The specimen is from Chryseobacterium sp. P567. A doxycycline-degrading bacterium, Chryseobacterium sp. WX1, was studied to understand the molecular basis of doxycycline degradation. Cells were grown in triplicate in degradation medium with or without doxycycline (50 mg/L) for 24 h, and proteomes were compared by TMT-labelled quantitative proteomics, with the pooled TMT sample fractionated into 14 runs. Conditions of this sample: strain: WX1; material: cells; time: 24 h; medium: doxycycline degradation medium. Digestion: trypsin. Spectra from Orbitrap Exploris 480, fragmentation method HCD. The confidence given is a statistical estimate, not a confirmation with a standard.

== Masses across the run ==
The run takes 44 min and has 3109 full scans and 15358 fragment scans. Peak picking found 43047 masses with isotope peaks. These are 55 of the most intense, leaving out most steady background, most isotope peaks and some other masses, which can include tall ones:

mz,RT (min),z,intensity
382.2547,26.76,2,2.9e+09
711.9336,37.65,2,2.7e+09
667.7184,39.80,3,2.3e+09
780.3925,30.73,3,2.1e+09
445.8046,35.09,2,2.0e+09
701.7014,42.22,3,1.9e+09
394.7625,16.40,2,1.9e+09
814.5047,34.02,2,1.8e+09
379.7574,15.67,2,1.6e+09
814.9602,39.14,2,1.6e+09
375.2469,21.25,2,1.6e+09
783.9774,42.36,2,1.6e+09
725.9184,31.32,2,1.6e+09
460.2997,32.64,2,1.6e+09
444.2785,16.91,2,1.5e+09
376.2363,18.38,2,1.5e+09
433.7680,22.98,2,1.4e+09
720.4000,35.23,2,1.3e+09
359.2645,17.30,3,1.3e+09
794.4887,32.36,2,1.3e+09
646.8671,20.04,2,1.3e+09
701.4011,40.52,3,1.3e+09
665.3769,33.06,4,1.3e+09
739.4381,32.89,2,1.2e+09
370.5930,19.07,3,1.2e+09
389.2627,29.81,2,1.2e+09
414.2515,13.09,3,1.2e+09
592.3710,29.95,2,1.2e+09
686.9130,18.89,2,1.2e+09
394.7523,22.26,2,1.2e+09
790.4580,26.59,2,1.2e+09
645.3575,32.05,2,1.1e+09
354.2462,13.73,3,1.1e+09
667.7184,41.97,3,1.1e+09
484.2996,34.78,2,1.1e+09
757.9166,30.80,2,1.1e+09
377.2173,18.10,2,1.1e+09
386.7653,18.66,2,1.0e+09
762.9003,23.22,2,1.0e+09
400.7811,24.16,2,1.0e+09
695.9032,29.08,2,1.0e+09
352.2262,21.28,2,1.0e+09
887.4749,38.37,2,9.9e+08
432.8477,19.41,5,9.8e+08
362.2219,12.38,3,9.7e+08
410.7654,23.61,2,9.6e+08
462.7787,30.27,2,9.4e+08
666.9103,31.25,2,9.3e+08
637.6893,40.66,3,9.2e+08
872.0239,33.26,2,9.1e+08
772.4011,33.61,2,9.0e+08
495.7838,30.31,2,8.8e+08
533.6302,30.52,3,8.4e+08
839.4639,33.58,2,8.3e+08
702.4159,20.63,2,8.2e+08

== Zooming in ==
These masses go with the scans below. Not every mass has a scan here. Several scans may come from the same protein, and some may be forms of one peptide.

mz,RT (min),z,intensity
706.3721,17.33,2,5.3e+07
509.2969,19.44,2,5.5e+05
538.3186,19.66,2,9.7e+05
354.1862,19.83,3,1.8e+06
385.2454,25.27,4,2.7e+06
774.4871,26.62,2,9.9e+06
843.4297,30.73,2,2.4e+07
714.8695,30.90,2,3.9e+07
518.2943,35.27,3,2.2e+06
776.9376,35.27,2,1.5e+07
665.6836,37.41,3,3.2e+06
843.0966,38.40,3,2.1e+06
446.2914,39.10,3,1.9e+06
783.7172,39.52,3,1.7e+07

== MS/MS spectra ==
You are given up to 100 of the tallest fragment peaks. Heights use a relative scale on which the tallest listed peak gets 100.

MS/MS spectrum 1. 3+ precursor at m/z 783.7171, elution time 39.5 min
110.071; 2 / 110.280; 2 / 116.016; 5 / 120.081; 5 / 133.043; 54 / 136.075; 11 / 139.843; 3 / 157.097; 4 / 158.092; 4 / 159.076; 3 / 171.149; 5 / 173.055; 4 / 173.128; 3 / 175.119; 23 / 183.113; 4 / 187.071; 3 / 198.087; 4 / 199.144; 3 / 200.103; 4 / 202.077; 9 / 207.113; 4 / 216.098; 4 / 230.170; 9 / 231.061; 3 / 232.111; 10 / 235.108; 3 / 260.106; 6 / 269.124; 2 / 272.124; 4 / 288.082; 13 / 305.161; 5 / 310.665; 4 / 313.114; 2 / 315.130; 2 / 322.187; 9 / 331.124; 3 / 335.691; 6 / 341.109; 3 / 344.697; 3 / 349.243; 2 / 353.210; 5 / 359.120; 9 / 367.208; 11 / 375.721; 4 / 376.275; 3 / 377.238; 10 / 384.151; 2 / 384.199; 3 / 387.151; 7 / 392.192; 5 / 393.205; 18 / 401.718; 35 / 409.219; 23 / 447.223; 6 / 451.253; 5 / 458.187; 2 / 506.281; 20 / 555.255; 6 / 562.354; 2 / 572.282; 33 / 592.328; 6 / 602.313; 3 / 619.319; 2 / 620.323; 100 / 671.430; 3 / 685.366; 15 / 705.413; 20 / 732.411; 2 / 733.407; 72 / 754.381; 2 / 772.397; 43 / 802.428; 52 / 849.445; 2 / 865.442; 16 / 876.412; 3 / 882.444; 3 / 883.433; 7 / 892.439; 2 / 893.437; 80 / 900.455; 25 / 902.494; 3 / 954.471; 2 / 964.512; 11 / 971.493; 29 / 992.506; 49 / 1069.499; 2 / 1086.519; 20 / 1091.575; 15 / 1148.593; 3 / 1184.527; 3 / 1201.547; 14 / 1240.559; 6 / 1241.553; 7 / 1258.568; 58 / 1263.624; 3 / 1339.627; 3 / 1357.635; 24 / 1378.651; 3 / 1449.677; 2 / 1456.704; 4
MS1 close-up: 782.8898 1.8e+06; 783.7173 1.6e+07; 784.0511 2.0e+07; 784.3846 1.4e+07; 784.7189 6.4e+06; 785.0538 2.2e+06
Peak annotations: b3 at 620.323 | b5 at 893.437 | b4 at 733.407 | y11 at 1258.568 | imm. C(cam) at 133.043 | b6 at 992.506 | y6 at 772.397 | y4 at 572.282 | y8 at 971.493 | y7 at 900.455 | y12 at 1357.635 | y1 at 175.119 | y3 at 409.219 | a4 at 705.413 | y9 at 1086.519 | b2 at 506.281 | a5 at 865.442 | y5 at 685.366 | b7 at 1091.575 | y10 at 1201.547 | int GDD at 288.082 | imm. Y at 136.075 | a6 at 964.512 | b1 at 377.238 | int C[Carbamidomethyl]V-CO at 232.111 | cleaved tag at 230.170 | y2 at 322.187 | int GDDA at 359.120 | y11-NH3 at 1241.553 | int VGDD at 387.151 | y7-NH3 at 883.433 | y11-H2O at 1240.559 | int C[Carbamidomethyl]V at 260.106 | a3 at 592.328 | y4-NH3 at 555.255 | y2-NH3 at 305.161 | imm. F at 120.081 | int VV-CO at 171.149 | y3-NH3 at 392.192 | y13 at 1456.704 | int GD at 173.055 | int QS-H2O at 198.087 | y1-NH3 at 158.092 | int QS at 216.098 | int VGD at 272.124 | int VG at 157.097 | int AQ at 200.103 | int SF-CO at 207.113 | y7-H2O at 882.444 | y12-H2O at 1339.627 | int VV at 199.144 | b10 at 1378.651 | int DA-CO at 159.076 | b5-NH3 at 876.412 | b9 at 1263.624 | int DD at 231.061 | b8 at 1148.593 | int DA at 187.071 | y10-NH3 at 1184.527 | int SF at 235.108 | b3-H2O at 602.313 | y9-NH3 at 1069.499 | y8-NH3 at 954.471 | y6-H2O at 754.381 | int DAQ at 315.130 | a1 at 349.243 | b11 at 1449.677
Proposed sequence: [TMT6plex]-FENIC[Carbamidomethyl]VVGDDAQSIYSFR
Estimated probability: 99%

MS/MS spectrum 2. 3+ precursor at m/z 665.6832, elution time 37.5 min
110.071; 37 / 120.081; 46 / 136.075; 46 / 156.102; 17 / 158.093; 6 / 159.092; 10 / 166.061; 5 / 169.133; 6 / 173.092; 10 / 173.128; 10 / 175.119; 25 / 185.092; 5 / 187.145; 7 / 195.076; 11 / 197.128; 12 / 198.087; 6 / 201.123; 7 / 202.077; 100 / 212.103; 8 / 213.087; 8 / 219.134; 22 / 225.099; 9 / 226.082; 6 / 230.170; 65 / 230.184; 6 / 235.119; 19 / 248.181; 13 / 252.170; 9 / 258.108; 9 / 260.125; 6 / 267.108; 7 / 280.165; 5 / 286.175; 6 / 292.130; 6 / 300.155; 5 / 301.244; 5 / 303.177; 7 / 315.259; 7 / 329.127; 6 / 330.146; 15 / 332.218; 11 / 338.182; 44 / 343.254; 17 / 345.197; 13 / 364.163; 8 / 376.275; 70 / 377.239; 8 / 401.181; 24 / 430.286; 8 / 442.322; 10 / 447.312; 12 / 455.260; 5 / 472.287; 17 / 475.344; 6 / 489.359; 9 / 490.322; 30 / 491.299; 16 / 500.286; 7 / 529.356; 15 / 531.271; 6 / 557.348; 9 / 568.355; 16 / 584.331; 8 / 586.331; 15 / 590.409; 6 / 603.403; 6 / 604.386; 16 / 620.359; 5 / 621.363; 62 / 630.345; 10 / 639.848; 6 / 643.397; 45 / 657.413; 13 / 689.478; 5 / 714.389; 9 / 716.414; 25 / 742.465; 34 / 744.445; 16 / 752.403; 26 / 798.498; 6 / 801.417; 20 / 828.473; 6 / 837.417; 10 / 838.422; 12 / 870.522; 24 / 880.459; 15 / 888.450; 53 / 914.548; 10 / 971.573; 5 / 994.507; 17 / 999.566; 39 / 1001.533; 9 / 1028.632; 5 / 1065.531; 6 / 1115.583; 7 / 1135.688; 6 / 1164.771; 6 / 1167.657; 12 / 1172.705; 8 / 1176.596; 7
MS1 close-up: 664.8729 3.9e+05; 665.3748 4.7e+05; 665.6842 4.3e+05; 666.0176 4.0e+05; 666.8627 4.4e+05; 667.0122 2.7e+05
Peak annotations: cleaved tag at 230.170 | b3 at 621.363 | y8 at 888.450 | imm. F at 120.081 | b2 at 490.322 | b4 at 752.403 | y1 at 175.119 | y7 at 801.417 | b6 at 994.507 | y4 at 472.287 | b5 at 880.459 | y5 at 586.331 | y6 at 714.389 | y9 at 1001.533 | b1 at 377.239 | y10 at 1115.583 | b8-H2O at 1176.596 | y1-NH3 at 158.093 | y4-NH3 at 455.260
Proposed sequence: [TMT6plex]-FIMMQNLSSQNPSIR
Estimated probability: 99%

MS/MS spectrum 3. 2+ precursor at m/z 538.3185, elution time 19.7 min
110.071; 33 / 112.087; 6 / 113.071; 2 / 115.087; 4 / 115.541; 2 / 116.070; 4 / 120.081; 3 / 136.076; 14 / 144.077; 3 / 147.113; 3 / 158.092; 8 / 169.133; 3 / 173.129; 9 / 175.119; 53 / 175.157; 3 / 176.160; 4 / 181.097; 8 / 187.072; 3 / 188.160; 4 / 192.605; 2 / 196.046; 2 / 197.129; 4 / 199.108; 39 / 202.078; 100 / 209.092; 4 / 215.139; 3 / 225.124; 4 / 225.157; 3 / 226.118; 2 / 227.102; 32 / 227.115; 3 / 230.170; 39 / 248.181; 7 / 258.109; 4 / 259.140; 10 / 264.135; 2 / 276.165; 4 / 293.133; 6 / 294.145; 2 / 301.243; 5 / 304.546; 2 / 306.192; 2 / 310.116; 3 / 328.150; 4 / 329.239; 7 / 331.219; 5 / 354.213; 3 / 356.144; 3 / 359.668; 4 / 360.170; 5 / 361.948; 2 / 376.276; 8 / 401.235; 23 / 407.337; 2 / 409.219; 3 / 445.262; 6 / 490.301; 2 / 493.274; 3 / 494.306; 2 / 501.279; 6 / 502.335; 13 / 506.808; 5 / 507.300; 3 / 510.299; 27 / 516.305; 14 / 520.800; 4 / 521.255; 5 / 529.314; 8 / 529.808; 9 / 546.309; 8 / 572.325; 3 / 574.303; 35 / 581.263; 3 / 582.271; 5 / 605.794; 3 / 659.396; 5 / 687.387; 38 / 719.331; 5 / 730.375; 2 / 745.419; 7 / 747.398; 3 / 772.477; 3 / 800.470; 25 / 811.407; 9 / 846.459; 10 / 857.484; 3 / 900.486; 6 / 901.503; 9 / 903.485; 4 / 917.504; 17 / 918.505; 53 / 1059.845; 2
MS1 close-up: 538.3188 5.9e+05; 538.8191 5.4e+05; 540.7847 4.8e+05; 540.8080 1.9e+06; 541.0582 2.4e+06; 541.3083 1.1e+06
Peak annotations: y1 at 175.119 | cleaved tag at 230.170 | b4 at 687.387 | b3 at 574.303 | b5 at 800.470 | y4 at 502.335 | y2-NH3 at 259.140 | parent-NH3²⁺ at 529.808 | parent-H2O²⁺ at 529.314 | y1-NH3 at 158.092 | a3 at 546.309 | y6 at 745.419 | b2 at 445.262 | imm. R-NH3 at 112.087 | b1 at 331.219 | a4 at 659.396 | y2 at 276.165 | a5 at 772.477
Proposed sequence: [TMT6plex]-TNELLTR
Estimated probability: 95%

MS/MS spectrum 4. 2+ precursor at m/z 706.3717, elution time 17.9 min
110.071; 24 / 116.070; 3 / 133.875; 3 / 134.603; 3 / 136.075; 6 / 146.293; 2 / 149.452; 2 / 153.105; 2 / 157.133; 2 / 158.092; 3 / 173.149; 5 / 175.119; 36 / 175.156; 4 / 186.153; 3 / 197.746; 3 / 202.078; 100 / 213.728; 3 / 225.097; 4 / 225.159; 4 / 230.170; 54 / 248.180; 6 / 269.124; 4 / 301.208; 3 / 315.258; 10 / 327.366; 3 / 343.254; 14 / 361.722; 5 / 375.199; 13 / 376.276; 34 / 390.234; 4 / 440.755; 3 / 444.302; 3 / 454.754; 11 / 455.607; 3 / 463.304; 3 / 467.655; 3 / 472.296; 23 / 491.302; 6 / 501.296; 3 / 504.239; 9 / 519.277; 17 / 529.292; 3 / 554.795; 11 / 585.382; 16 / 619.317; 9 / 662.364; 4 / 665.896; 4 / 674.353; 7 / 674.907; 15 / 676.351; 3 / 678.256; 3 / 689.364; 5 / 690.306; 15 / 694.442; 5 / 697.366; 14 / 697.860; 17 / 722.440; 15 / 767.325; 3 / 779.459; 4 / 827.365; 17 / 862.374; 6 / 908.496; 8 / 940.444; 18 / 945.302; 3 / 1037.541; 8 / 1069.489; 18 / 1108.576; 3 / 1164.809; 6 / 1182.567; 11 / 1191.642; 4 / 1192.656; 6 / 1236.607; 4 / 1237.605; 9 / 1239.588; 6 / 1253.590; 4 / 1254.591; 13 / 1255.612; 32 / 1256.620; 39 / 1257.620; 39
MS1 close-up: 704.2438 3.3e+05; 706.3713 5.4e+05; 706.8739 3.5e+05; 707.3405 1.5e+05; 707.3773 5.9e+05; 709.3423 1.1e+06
Peak annotations: cleaved tag at 230.170 | y1 at 175.119 | imm. H at 110.071 | b2 at 472.296 | y9 at 1069.489 | y8 at 940.444 | b7²⁺ at 519.277 | y7 at 827.365 | parent-NH3²⁺ at 697.860 | b3 at 585.382 | y6 at 690.306 | b4 at 722.440 | b1 at 343.254 | parent-H2O²⁺ at 697.366 | y3 at 375.199 | b8²⁺ at 554.795 | b6²⁺ at 454.754 | a1 at 315.258 | b9²⁺ at 619.317 | y4 at 504.239 | b6 at 908.496 | b7 at 1037.541 | a4 at 694.442 | b5²⁺ at 390.234 | b5 at 779.459 | a2 at 444.302 | b8 at 1108.576 | y1-NH3 at 158.092
Proposed sequence: [TMT6plex]-LELHGEEAER
Estimated probability: 99%

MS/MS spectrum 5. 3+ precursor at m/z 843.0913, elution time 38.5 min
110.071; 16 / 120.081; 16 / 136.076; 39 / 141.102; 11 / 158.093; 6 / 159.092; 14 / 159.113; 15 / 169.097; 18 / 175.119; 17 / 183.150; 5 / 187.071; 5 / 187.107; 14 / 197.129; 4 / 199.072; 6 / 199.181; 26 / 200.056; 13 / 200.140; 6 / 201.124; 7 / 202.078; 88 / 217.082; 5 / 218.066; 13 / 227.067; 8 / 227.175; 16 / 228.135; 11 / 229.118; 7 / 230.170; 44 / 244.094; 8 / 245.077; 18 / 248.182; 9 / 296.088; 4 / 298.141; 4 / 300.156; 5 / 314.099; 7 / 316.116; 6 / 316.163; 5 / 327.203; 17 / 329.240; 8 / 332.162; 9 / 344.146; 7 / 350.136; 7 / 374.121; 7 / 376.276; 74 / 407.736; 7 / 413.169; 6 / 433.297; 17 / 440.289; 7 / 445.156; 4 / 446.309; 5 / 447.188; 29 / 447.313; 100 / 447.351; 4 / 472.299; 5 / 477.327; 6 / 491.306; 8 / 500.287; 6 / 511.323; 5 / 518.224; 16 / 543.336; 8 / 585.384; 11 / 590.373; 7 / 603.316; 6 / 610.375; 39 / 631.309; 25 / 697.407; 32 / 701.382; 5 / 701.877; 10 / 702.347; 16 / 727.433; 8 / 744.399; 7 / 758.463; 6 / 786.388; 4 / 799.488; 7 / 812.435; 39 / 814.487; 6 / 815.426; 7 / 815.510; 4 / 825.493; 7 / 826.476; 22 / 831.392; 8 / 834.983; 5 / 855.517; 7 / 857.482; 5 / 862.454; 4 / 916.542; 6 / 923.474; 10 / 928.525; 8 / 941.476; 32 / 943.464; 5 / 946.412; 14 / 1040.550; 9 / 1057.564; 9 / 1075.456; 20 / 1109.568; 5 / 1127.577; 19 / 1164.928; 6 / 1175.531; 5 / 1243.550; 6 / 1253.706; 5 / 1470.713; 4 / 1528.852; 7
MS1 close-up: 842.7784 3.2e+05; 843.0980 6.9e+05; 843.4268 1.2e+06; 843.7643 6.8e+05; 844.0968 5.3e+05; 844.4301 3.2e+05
Peak annotations: y2 at 447.313 | y1 at 376.276 | cleaved tag at 230.170 | y5 at 812.435 | imm. Y at 136.076 | y3 at 610.375 | y6 at 941.476 | y4 at 697.407 | int PAYD at 447.188 | a2 at 199.181 | int PAYDAL at 631.309 | y8 at 1127.577 | b2 at 227.175 | int PAYDA at 518.224 | y6-H2O at 923.474 | y7 at 1040.550 | int PAY at 332.162 | b10 at 1057.564 | b7 at 744.399 | int DEV at 344.146 | int EDE at 374.121 | int AYD at 350.136 | int AED at 316.116 | int DAL at 300.156 | y8-H2O at 1109.568 | b8 at 857.482 | int AEDE at 445.156 | y11 at 1470.713
Proposed sequence: ILPAYDALAEDEVSVEDSYAK[TMT6plex]
Estimated probability: 99%

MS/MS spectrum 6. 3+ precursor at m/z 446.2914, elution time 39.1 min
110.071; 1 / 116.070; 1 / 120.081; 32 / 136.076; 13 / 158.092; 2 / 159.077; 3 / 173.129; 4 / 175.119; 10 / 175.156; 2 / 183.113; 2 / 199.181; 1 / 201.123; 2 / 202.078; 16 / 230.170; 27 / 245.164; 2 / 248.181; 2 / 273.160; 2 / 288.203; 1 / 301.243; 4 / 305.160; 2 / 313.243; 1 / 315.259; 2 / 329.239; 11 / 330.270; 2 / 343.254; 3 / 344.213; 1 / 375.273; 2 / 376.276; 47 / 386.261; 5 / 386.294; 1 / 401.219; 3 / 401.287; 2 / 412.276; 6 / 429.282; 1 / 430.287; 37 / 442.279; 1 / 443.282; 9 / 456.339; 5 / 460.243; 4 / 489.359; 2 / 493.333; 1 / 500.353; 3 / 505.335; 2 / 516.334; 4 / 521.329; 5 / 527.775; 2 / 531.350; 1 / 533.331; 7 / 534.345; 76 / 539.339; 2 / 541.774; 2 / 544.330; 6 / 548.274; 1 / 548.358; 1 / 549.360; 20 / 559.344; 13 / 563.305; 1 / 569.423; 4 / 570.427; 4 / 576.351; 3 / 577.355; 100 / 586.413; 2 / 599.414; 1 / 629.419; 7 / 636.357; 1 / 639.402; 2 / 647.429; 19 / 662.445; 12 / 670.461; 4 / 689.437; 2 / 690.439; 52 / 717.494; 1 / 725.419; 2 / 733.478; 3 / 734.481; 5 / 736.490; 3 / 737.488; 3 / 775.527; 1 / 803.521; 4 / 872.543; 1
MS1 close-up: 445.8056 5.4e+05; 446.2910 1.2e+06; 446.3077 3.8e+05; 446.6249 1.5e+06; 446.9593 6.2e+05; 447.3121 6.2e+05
Peak annotations: b3 at 577.355 | y3 at 534.345 | b4 at 690.439 | y1 at 376.276 | b2 at 430.287 | imm. F at 120.081 | cleaved tag at 230.170 | a3 at 549.360 | y4 at 647.429 | b3-H2O at 559.344 | a4 at 662.445 | b1 at 329.239 | y4-H2O at 629.419 | b2-H2O at 412.276 | b5 at 803.521 | y3-H2O at 516.334 | a1 at 301.243 | int LS-CO at 173.129 | int SA at 159.077 | int LS-H2O at 183.113 | int LS at 201.123 | b6-H2O at 872.543 | a5 at 775.527
Proposed sequence: [TMT6plex]-VTFILSAK[TMT6plex]
Estimated probability: 90%

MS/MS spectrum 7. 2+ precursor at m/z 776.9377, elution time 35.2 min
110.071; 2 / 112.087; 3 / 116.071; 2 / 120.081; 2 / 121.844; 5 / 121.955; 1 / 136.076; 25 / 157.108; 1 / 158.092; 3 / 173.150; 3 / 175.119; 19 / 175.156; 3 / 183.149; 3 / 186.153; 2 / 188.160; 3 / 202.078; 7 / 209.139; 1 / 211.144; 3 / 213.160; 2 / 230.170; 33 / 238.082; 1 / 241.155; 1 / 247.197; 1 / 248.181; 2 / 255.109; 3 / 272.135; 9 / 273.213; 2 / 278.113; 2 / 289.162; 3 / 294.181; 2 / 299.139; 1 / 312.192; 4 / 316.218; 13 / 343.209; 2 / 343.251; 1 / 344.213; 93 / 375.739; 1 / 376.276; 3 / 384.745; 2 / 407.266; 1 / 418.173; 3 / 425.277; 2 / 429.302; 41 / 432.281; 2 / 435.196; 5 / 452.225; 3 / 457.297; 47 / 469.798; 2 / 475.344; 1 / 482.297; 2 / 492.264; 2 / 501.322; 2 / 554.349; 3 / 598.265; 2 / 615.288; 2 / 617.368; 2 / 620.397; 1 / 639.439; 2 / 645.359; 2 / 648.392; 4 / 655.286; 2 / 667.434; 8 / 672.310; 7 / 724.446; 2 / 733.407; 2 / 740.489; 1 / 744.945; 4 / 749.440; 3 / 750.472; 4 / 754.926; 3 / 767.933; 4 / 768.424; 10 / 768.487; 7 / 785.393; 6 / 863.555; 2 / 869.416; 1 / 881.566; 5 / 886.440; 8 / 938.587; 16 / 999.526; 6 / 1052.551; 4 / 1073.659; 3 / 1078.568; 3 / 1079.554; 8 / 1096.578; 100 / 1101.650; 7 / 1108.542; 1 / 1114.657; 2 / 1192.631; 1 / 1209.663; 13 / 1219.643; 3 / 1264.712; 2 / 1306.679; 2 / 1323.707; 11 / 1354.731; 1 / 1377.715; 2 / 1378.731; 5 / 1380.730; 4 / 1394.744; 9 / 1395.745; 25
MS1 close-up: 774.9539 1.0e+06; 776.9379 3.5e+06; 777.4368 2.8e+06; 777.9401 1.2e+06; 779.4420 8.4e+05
Peak annotations: y9 at 1096.578 | b1 at 344.213 | b2 at 457.297 | a2 at 429.302 | cleaved tag at 230.170 | imm. Y at 136.076 | y1 at 175.119 | b7 at 938.587 | y10 at 1209.663 | a1 at 316.218 | parent-NH3²⁺ at 768.424 | y2-NH3 at 272.135 | y9-NH3 at 1079.554 | b4 at 667.434 | y7 at 886.440 | b5 at 768.487 | b8 at 1101.650 | y5 at 672.310 | y6 at 785.393 | y8 at 999.526 | b6 at 881.566 | y3-NH3 at 435.196 | int PLT at 312.192 | parent-H2O²⁺ at 767.933 | b5-H2O at 750.472 | y1-NH3 at 158.092 | imm. R-NH3 at 112.087 | y2 at 289.162 | a8 at 1073.659 | int IP at 211.144 | y3 at 452.225 | y9-H2O at 1078.568 | int IP-CO at 183.149 | b3 at 554.349 | int YN at 278.113 | int PLT-H2O at 294.181 | a4 at 639.439 | int PLTLGY at 645.359 | b9 at 1264.712 | y5-NH3 at 655.286 | y4 at 615.288 | b6-H2O at 863.555 | int PLTLG at 482.297 | y4-NH3 at 598.265 | int IPLT at 425.277 | y10-NH3 at 1192.631 | y7-NH3 at 869.416 | y1-H2O at 157.108 | a5 at 740.489
Proposed sequence: [TMT6plex]-NIPLTLGYYNR
Estimated probability: 99%

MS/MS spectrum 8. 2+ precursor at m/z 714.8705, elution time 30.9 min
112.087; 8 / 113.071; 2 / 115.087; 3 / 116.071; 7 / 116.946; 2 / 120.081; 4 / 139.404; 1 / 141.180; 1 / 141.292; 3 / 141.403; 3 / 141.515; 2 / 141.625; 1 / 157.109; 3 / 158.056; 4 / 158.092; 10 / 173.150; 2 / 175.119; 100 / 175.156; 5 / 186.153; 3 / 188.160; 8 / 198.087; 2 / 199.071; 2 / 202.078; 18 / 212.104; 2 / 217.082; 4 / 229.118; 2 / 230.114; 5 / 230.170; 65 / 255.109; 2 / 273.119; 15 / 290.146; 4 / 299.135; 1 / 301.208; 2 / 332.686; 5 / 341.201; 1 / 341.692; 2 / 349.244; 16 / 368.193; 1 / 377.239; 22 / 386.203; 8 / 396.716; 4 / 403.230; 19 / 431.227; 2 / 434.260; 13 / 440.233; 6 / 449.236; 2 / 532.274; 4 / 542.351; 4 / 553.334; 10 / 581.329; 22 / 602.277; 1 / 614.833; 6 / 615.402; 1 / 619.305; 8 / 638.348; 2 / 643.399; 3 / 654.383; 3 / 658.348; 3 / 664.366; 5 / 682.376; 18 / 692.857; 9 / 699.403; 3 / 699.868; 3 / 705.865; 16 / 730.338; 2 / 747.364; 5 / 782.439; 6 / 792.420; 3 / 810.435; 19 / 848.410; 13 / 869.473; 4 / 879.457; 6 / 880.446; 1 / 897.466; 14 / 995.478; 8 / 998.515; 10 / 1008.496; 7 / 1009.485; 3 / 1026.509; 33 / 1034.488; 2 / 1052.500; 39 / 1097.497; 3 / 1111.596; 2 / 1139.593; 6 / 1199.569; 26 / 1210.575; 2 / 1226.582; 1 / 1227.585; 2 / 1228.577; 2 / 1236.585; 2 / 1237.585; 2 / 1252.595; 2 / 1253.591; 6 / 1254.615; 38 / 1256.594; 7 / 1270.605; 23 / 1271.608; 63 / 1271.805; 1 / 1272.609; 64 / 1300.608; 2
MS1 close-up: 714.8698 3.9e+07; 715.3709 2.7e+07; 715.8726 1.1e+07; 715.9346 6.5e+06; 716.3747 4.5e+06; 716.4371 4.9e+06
Peak annotations: y1 at 175.119 | cleaved tag at 230.170 | y9 at 1052.500 | b9 at 1254.615 | b7 at 1026.509 | b3 at 581.329 | b1 at 377.239 | y3 at 403.230 | b5 at 810.435 | b4 at 682.376 | a1 at 349.244 | parent-H2O²⁺ at 705.865 | y2-NH3 at 273.119 | b6 at 897.466 | b2 at 434.260 | y7 at 848.410 | a7 at 998.515 | a3 at 553.334 | y1-NH3 at 158.092 | y3-NH3 at 386.203 | y5 at 619.305 | imm. R-NH3 at 112.087 | y8 at 995.478 | b7-H2O at 1008.496 | b6-H2O at 879.457 | a5 at 782.439 | b8 at 1139.593 | b4-H2O at 664.366 | int TQ at 230.114 | y6 at 747.364 | imm. F at 120.081 | a6 at 869.473 | y2 at 290.146 | int SE at 217.082 | y4 at 532.274 | b5-H2O at 792.420 | b7-NH3 at 1009.485 | a4 at 654.383 | y1-H2O at 157.109 | int TQ-H2O at 212.104 | int LD at 229.118 | y6-NH3 at 730.338 | a8 at 1111.596 | b9-NH3 at 1237.585 | int SE-H2O at 199.071 | y9-H2O at 1034.488 | y5-NH3 at 602.277 | b6-NH3 at 880.446
Proposed sequence: [TMT6plex]-FGFTQSELDR
Estimated probability: 99%

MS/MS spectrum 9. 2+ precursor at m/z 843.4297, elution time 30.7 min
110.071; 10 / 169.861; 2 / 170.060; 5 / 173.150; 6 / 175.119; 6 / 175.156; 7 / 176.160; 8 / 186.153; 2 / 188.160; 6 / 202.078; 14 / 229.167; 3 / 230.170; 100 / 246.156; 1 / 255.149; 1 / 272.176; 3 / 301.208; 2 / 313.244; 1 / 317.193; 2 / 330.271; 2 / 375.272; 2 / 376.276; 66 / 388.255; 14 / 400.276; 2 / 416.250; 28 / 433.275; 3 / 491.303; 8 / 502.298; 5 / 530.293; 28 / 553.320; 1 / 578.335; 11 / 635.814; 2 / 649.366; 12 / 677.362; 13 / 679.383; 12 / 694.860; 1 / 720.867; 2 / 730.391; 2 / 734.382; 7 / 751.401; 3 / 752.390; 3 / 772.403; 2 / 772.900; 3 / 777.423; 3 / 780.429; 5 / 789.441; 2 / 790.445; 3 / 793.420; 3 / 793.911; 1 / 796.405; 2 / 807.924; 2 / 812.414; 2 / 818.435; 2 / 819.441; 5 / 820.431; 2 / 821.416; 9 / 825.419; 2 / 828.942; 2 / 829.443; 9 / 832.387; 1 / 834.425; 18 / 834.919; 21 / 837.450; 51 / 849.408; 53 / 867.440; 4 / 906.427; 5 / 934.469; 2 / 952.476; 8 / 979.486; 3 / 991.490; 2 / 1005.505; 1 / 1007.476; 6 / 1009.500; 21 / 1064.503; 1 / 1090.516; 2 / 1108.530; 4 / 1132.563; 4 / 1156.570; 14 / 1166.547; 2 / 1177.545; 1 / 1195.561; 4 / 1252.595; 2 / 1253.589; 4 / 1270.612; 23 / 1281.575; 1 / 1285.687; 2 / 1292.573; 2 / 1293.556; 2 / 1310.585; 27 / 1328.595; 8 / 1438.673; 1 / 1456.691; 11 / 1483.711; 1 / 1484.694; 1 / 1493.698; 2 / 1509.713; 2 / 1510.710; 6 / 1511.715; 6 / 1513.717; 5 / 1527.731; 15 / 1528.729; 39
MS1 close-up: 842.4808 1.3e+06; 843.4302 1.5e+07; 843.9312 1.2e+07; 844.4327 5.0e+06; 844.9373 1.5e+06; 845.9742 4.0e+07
Peak annotations: cleaved tag at 230.170 | y1 at 376.276 | b5 at 849.408 | y6 at 837.450 | b1 at 416.250 | b2 at 530.293 | b10 at 1310.585 | y10 at 1270.612 | y8 at 1009.500 | parent-NH3²⁺ at 834.919 | parent-H2O²⁺ at 834.425 | a1 at 388.255 | y9 at 1156.570 | b3 at 677.362 | a3 at 649.366 | y4 at 679.383 | y3 at 578.335 | a5 at 821.416 | y7 at 952.476 | y2 at 491.303 | b4 at 734.382 | b7 at 1007.476 | a2 at 502.298 | y5 at 780.429 | b6 at 906.427 | y6-H2O at 819.441 | b8 at 1108.530 | y10-NH3 at 1253.589 | b9 at 1195.561 | a7 at 979.486 | y10-H2O at 1252.595 | y10²⁺ at 635.814 | b10-H2O at 1292.573 | b8-H2O at 1090.516 | y8-H2O at 991.490 | b10-NH3 at 1293.556 | y7-H2O at 934.469 | y6-NH3 at 820.431 | b9-H2O at 1177.545 | b5-NH3 at 832.387
Proposed sequence: [TMT6plex]-WNFGDGTTSDK[TMT6plex]
Estimated probability: 99%

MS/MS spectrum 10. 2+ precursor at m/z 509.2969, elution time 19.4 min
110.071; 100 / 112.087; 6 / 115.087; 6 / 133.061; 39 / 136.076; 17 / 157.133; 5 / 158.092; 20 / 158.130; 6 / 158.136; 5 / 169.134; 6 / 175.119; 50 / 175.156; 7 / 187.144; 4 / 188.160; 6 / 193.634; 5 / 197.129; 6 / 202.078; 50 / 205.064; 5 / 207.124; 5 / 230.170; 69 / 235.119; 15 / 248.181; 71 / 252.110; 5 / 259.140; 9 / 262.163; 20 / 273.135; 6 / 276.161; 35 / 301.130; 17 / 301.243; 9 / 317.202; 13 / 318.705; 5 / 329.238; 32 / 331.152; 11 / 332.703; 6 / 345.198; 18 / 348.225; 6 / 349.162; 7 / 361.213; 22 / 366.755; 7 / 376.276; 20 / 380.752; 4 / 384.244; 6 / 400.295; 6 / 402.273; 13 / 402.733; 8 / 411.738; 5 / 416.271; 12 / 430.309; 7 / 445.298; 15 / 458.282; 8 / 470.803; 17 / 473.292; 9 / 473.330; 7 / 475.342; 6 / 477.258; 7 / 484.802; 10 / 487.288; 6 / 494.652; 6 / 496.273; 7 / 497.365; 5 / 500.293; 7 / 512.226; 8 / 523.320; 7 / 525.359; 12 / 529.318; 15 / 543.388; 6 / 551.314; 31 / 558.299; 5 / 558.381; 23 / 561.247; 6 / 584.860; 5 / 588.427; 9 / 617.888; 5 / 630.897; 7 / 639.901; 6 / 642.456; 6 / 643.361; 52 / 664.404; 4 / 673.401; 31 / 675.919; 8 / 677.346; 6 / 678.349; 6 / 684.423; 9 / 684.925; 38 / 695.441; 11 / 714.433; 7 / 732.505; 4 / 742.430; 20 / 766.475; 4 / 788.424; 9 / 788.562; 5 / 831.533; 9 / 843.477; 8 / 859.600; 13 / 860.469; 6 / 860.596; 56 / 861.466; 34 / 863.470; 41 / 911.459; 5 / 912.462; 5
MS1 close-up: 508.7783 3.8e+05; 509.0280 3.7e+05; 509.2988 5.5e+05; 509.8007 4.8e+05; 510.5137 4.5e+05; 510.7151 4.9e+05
Peak annotations: cleaved tag at 230.170 | b4 at 643.361 | y1 at 175.119 | y6 at 673.401 | y1-NH3 at 158.092 | b5 at 742.430 | b1 at 345.198 | b3 at 529.318 | a1 at 317.202 | y2-NH3 at 259.140 | b2 at 458.282 | b6 at 843.477 | a5 at 714.433 | parent-H2O²⁺ at 500.293 | imm. R-NH3 at 112.087
Proposed sequence: [TMT6plex]-DLANVTR
Estimated probability: 95%

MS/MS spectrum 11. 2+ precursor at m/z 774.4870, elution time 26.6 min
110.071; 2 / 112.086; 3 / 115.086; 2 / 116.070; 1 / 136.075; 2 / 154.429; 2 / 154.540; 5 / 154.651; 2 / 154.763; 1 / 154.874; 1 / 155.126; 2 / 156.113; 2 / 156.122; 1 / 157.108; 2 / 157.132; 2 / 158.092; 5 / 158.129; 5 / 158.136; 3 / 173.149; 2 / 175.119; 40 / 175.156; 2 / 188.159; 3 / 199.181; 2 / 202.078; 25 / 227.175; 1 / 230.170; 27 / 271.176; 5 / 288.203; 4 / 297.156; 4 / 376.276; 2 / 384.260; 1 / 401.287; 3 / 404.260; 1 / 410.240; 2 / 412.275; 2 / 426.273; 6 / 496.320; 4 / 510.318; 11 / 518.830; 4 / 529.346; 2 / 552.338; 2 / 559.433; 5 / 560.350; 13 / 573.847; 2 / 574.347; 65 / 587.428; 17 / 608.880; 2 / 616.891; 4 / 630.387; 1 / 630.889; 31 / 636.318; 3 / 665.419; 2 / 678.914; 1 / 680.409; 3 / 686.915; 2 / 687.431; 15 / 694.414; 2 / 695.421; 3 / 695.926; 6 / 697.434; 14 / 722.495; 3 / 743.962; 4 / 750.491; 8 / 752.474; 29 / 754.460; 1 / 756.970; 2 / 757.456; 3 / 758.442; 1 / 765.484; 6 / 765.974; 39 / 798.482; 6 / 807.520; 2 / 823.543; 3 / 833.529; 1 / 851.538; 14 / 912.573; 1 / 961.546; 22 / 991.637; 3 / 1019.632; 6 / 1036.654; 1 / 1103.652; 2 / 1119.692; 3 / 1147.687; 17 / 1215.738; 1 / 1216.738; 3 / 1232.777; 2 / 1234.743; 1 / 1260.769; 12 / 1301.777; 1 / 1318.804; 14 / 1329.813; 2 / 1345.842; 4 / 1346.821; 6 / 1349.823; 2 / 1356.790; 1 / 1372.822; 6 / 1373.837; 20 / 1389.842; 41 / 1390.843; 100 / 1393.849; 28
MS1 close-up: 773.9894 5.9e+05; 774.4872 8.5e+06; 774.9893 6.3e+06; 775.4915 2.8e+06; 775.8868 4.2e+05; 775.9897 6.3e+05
Peak annotations: b6²⁺ at 574.347 | y1 at 175.119 | parent-NH3²⁺ at 765.974 | b7²⁺ at 630.889 | cleaved tag at 230.170 | y8 at 961.546 | b1 at 587.428 | b6 at 1147.687 | b8²⁺ at 687.431 | y6 at 697.434 | b3 at 851.538 | b7 at 1260.769 | b5²⁺ at 510.318 | b2 at 750.491 | int AQIL at 426.273 | y7 at 798.482 | b5 at 1019.632 | parent-H2O²⁺ at 765.484 | y2-NH3 at 271.176 | a1 at 559.433 | y1-NH3 at 158.092 | int PAQ at 297.156 | y2 at 288.203 | a2 at 722.495 | a5 at 991.637 | a3 at 823.543 | a6 at 1119.692 | y3 at 401.287 | imm. R-NH3 at 112.086 | y6-NH3 at 680.409 | a7 at 1232.777 | imm. Y at 136.075 | int IL-CO at 199.181 | int PAQI at 410.240 | y1-H2O at 157.108 | y4 at 529.346 | y3-NH3 at 384.260 | b3-H2O at 833.529 | b8-NH3²⁺ at 678.914 | int IL at 227.175
Proposed sequence: [TMT6plex]-K[TMT6plex]YTPAQILR
Estimated probability: 99%

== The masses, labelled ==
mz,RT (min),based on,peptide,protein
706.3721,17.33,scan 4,[TMT6plex]-LELHGEEAER,Dihydrodipicolinate synthase family protein (A0A411DL42)
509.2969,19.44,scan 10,[TMT6plex]-DLANVTR,Dihydrodipicolinate synthase family protein (A0A411DL42)
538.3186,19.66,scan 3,[TMT6plex]-TNELLTR,DNA 3'-5' helicase (A0A0N0ZUM0)
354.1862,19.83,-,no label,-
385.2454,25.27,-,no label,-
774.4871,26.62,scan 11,[TMT6plex]-K[TMT6plex]YTPAQILR,bamA
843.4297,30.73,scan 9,[TMT6plex]-WNFGDGTTSDK[TMT6plex],PKD domain-containing protein (A0A411DN53)
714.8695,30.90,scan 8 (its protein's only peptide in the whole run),[TMT6plex]-FGFTQSELDR,Insulinase family protein (A0A411DK19) (rests on one peptide)
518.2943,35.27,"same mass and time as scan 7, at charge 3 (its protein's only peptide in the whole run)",[TMT6plex]-NIPLTLGYYNR,"Phospholipase C, phosphocholine-specific (A0A411DHY5) (rests on one peptide)"
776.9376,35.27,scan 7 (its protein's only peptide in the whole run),[TMT6plex]-NIPLTLGYYNR,"Phospholipase C, phosphocholine-specific (A0A411DHY5) (rests on one peptide)"
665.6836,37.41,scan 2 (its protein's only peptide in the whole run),[TMT6plex]-FIMMQNLSSQNPSIR,Crp/Fnr family transcriptional regulator (A0A411DTZ3) (rests on one peptide)
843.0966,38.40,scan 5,ILPAYDALAEDEVSVEDSYAK[TMT6plex],PKD domain-containing protein (A0A411DN53)
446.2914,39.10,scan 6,[TMT6plex]-VTFILSAK[TMT6plex],Peptidase M23 (A0A411DSK9)
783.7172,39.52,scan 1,[TMT6plex]-FENIC[Carbamidomethyl]VVGDDAQSIYSFR,DNA 3'-5' helicase (A0A0N0ZUM0)

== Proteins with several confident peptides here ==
- Scans 1 and 3: 2 peptides of DNA 3'-5' helicase (AOB46_15870, A0A0N0ZUM0, Chryseobacterium indologenes). These scans cover residues 200-206 and 244-261 of its 776 residues.
- Scans 4 and 10: 2 peptides of Dihydrodipicolinate synthase family protein (EU348_07825, A0A411DL42, Chryseobacterium indologenes). These scans cover residues 171-177 and 276-285 of its 307 residues.
- Scans 5 and 9: 2 peptides of PKD domain-containing protein (EU348_11675, A0A411DN53, Chryseobacterium indologenes). These scans cover residues 69-79 and 197-217 of its 303 residues.